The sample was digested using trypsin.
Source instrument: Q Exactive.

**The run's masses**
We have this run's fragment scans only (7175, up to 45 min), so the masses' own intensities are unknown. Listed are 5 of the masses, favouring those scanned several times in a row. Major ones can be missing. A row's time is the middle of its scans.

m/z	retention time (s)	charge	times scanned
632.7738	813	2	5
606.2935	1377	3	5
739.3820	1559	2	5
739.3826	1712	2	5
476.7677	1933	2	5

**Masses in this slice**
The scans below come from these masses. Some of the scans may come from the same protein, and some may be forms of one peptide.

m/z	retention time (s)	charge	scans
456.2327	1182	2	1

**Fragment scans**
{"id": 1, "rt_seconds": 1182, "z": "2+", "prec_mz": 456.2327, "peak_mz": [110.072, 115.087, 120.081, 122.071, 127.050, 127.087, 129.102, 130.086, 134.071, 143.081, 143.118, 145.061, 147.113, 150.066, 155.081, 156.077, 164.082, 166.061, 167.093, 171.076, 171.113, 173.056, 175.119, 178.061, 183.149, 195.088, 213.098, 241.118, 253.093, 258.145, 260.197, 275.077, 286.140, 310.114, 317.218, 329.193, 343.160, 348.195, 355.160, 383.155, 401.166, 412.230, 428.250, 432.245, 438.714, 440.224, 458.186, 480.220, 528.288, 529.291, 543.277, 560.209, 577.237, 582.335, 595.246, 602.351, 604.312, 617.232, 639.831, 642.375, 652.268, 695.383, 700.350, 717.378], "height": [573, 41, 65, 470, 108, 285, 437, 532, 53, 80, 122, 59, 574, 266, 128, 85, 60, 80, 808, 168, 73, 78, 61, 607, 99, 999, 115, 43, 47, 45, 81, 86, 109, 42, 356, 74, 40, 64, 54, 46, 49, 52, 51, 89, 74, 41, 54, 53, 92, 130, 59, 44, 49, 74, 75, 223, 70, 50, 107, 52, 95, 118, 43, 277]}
Fragment annotation: 147.113 [y1]; 602.351 [y5]; 717.378 [y6]; 195.088 [b2]; 310.114 [b3]; 129.102 [y1-H2O]; 130.086 [y1-NH3]; 700.350 [y6-NH3]; 167.093 [a2]; 145.061 [internal GD-CO]; 173.056 [internal GD]; 286.140 [internal GDL]; 343.160 [internal DLN]; 110.072 [imm H]
Candidates, best first:
* HGDLNEVK (0.75)
* other (0.25)

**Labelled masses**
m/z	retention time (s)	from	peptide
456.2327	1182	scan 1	HGDLNEVK (uncertain)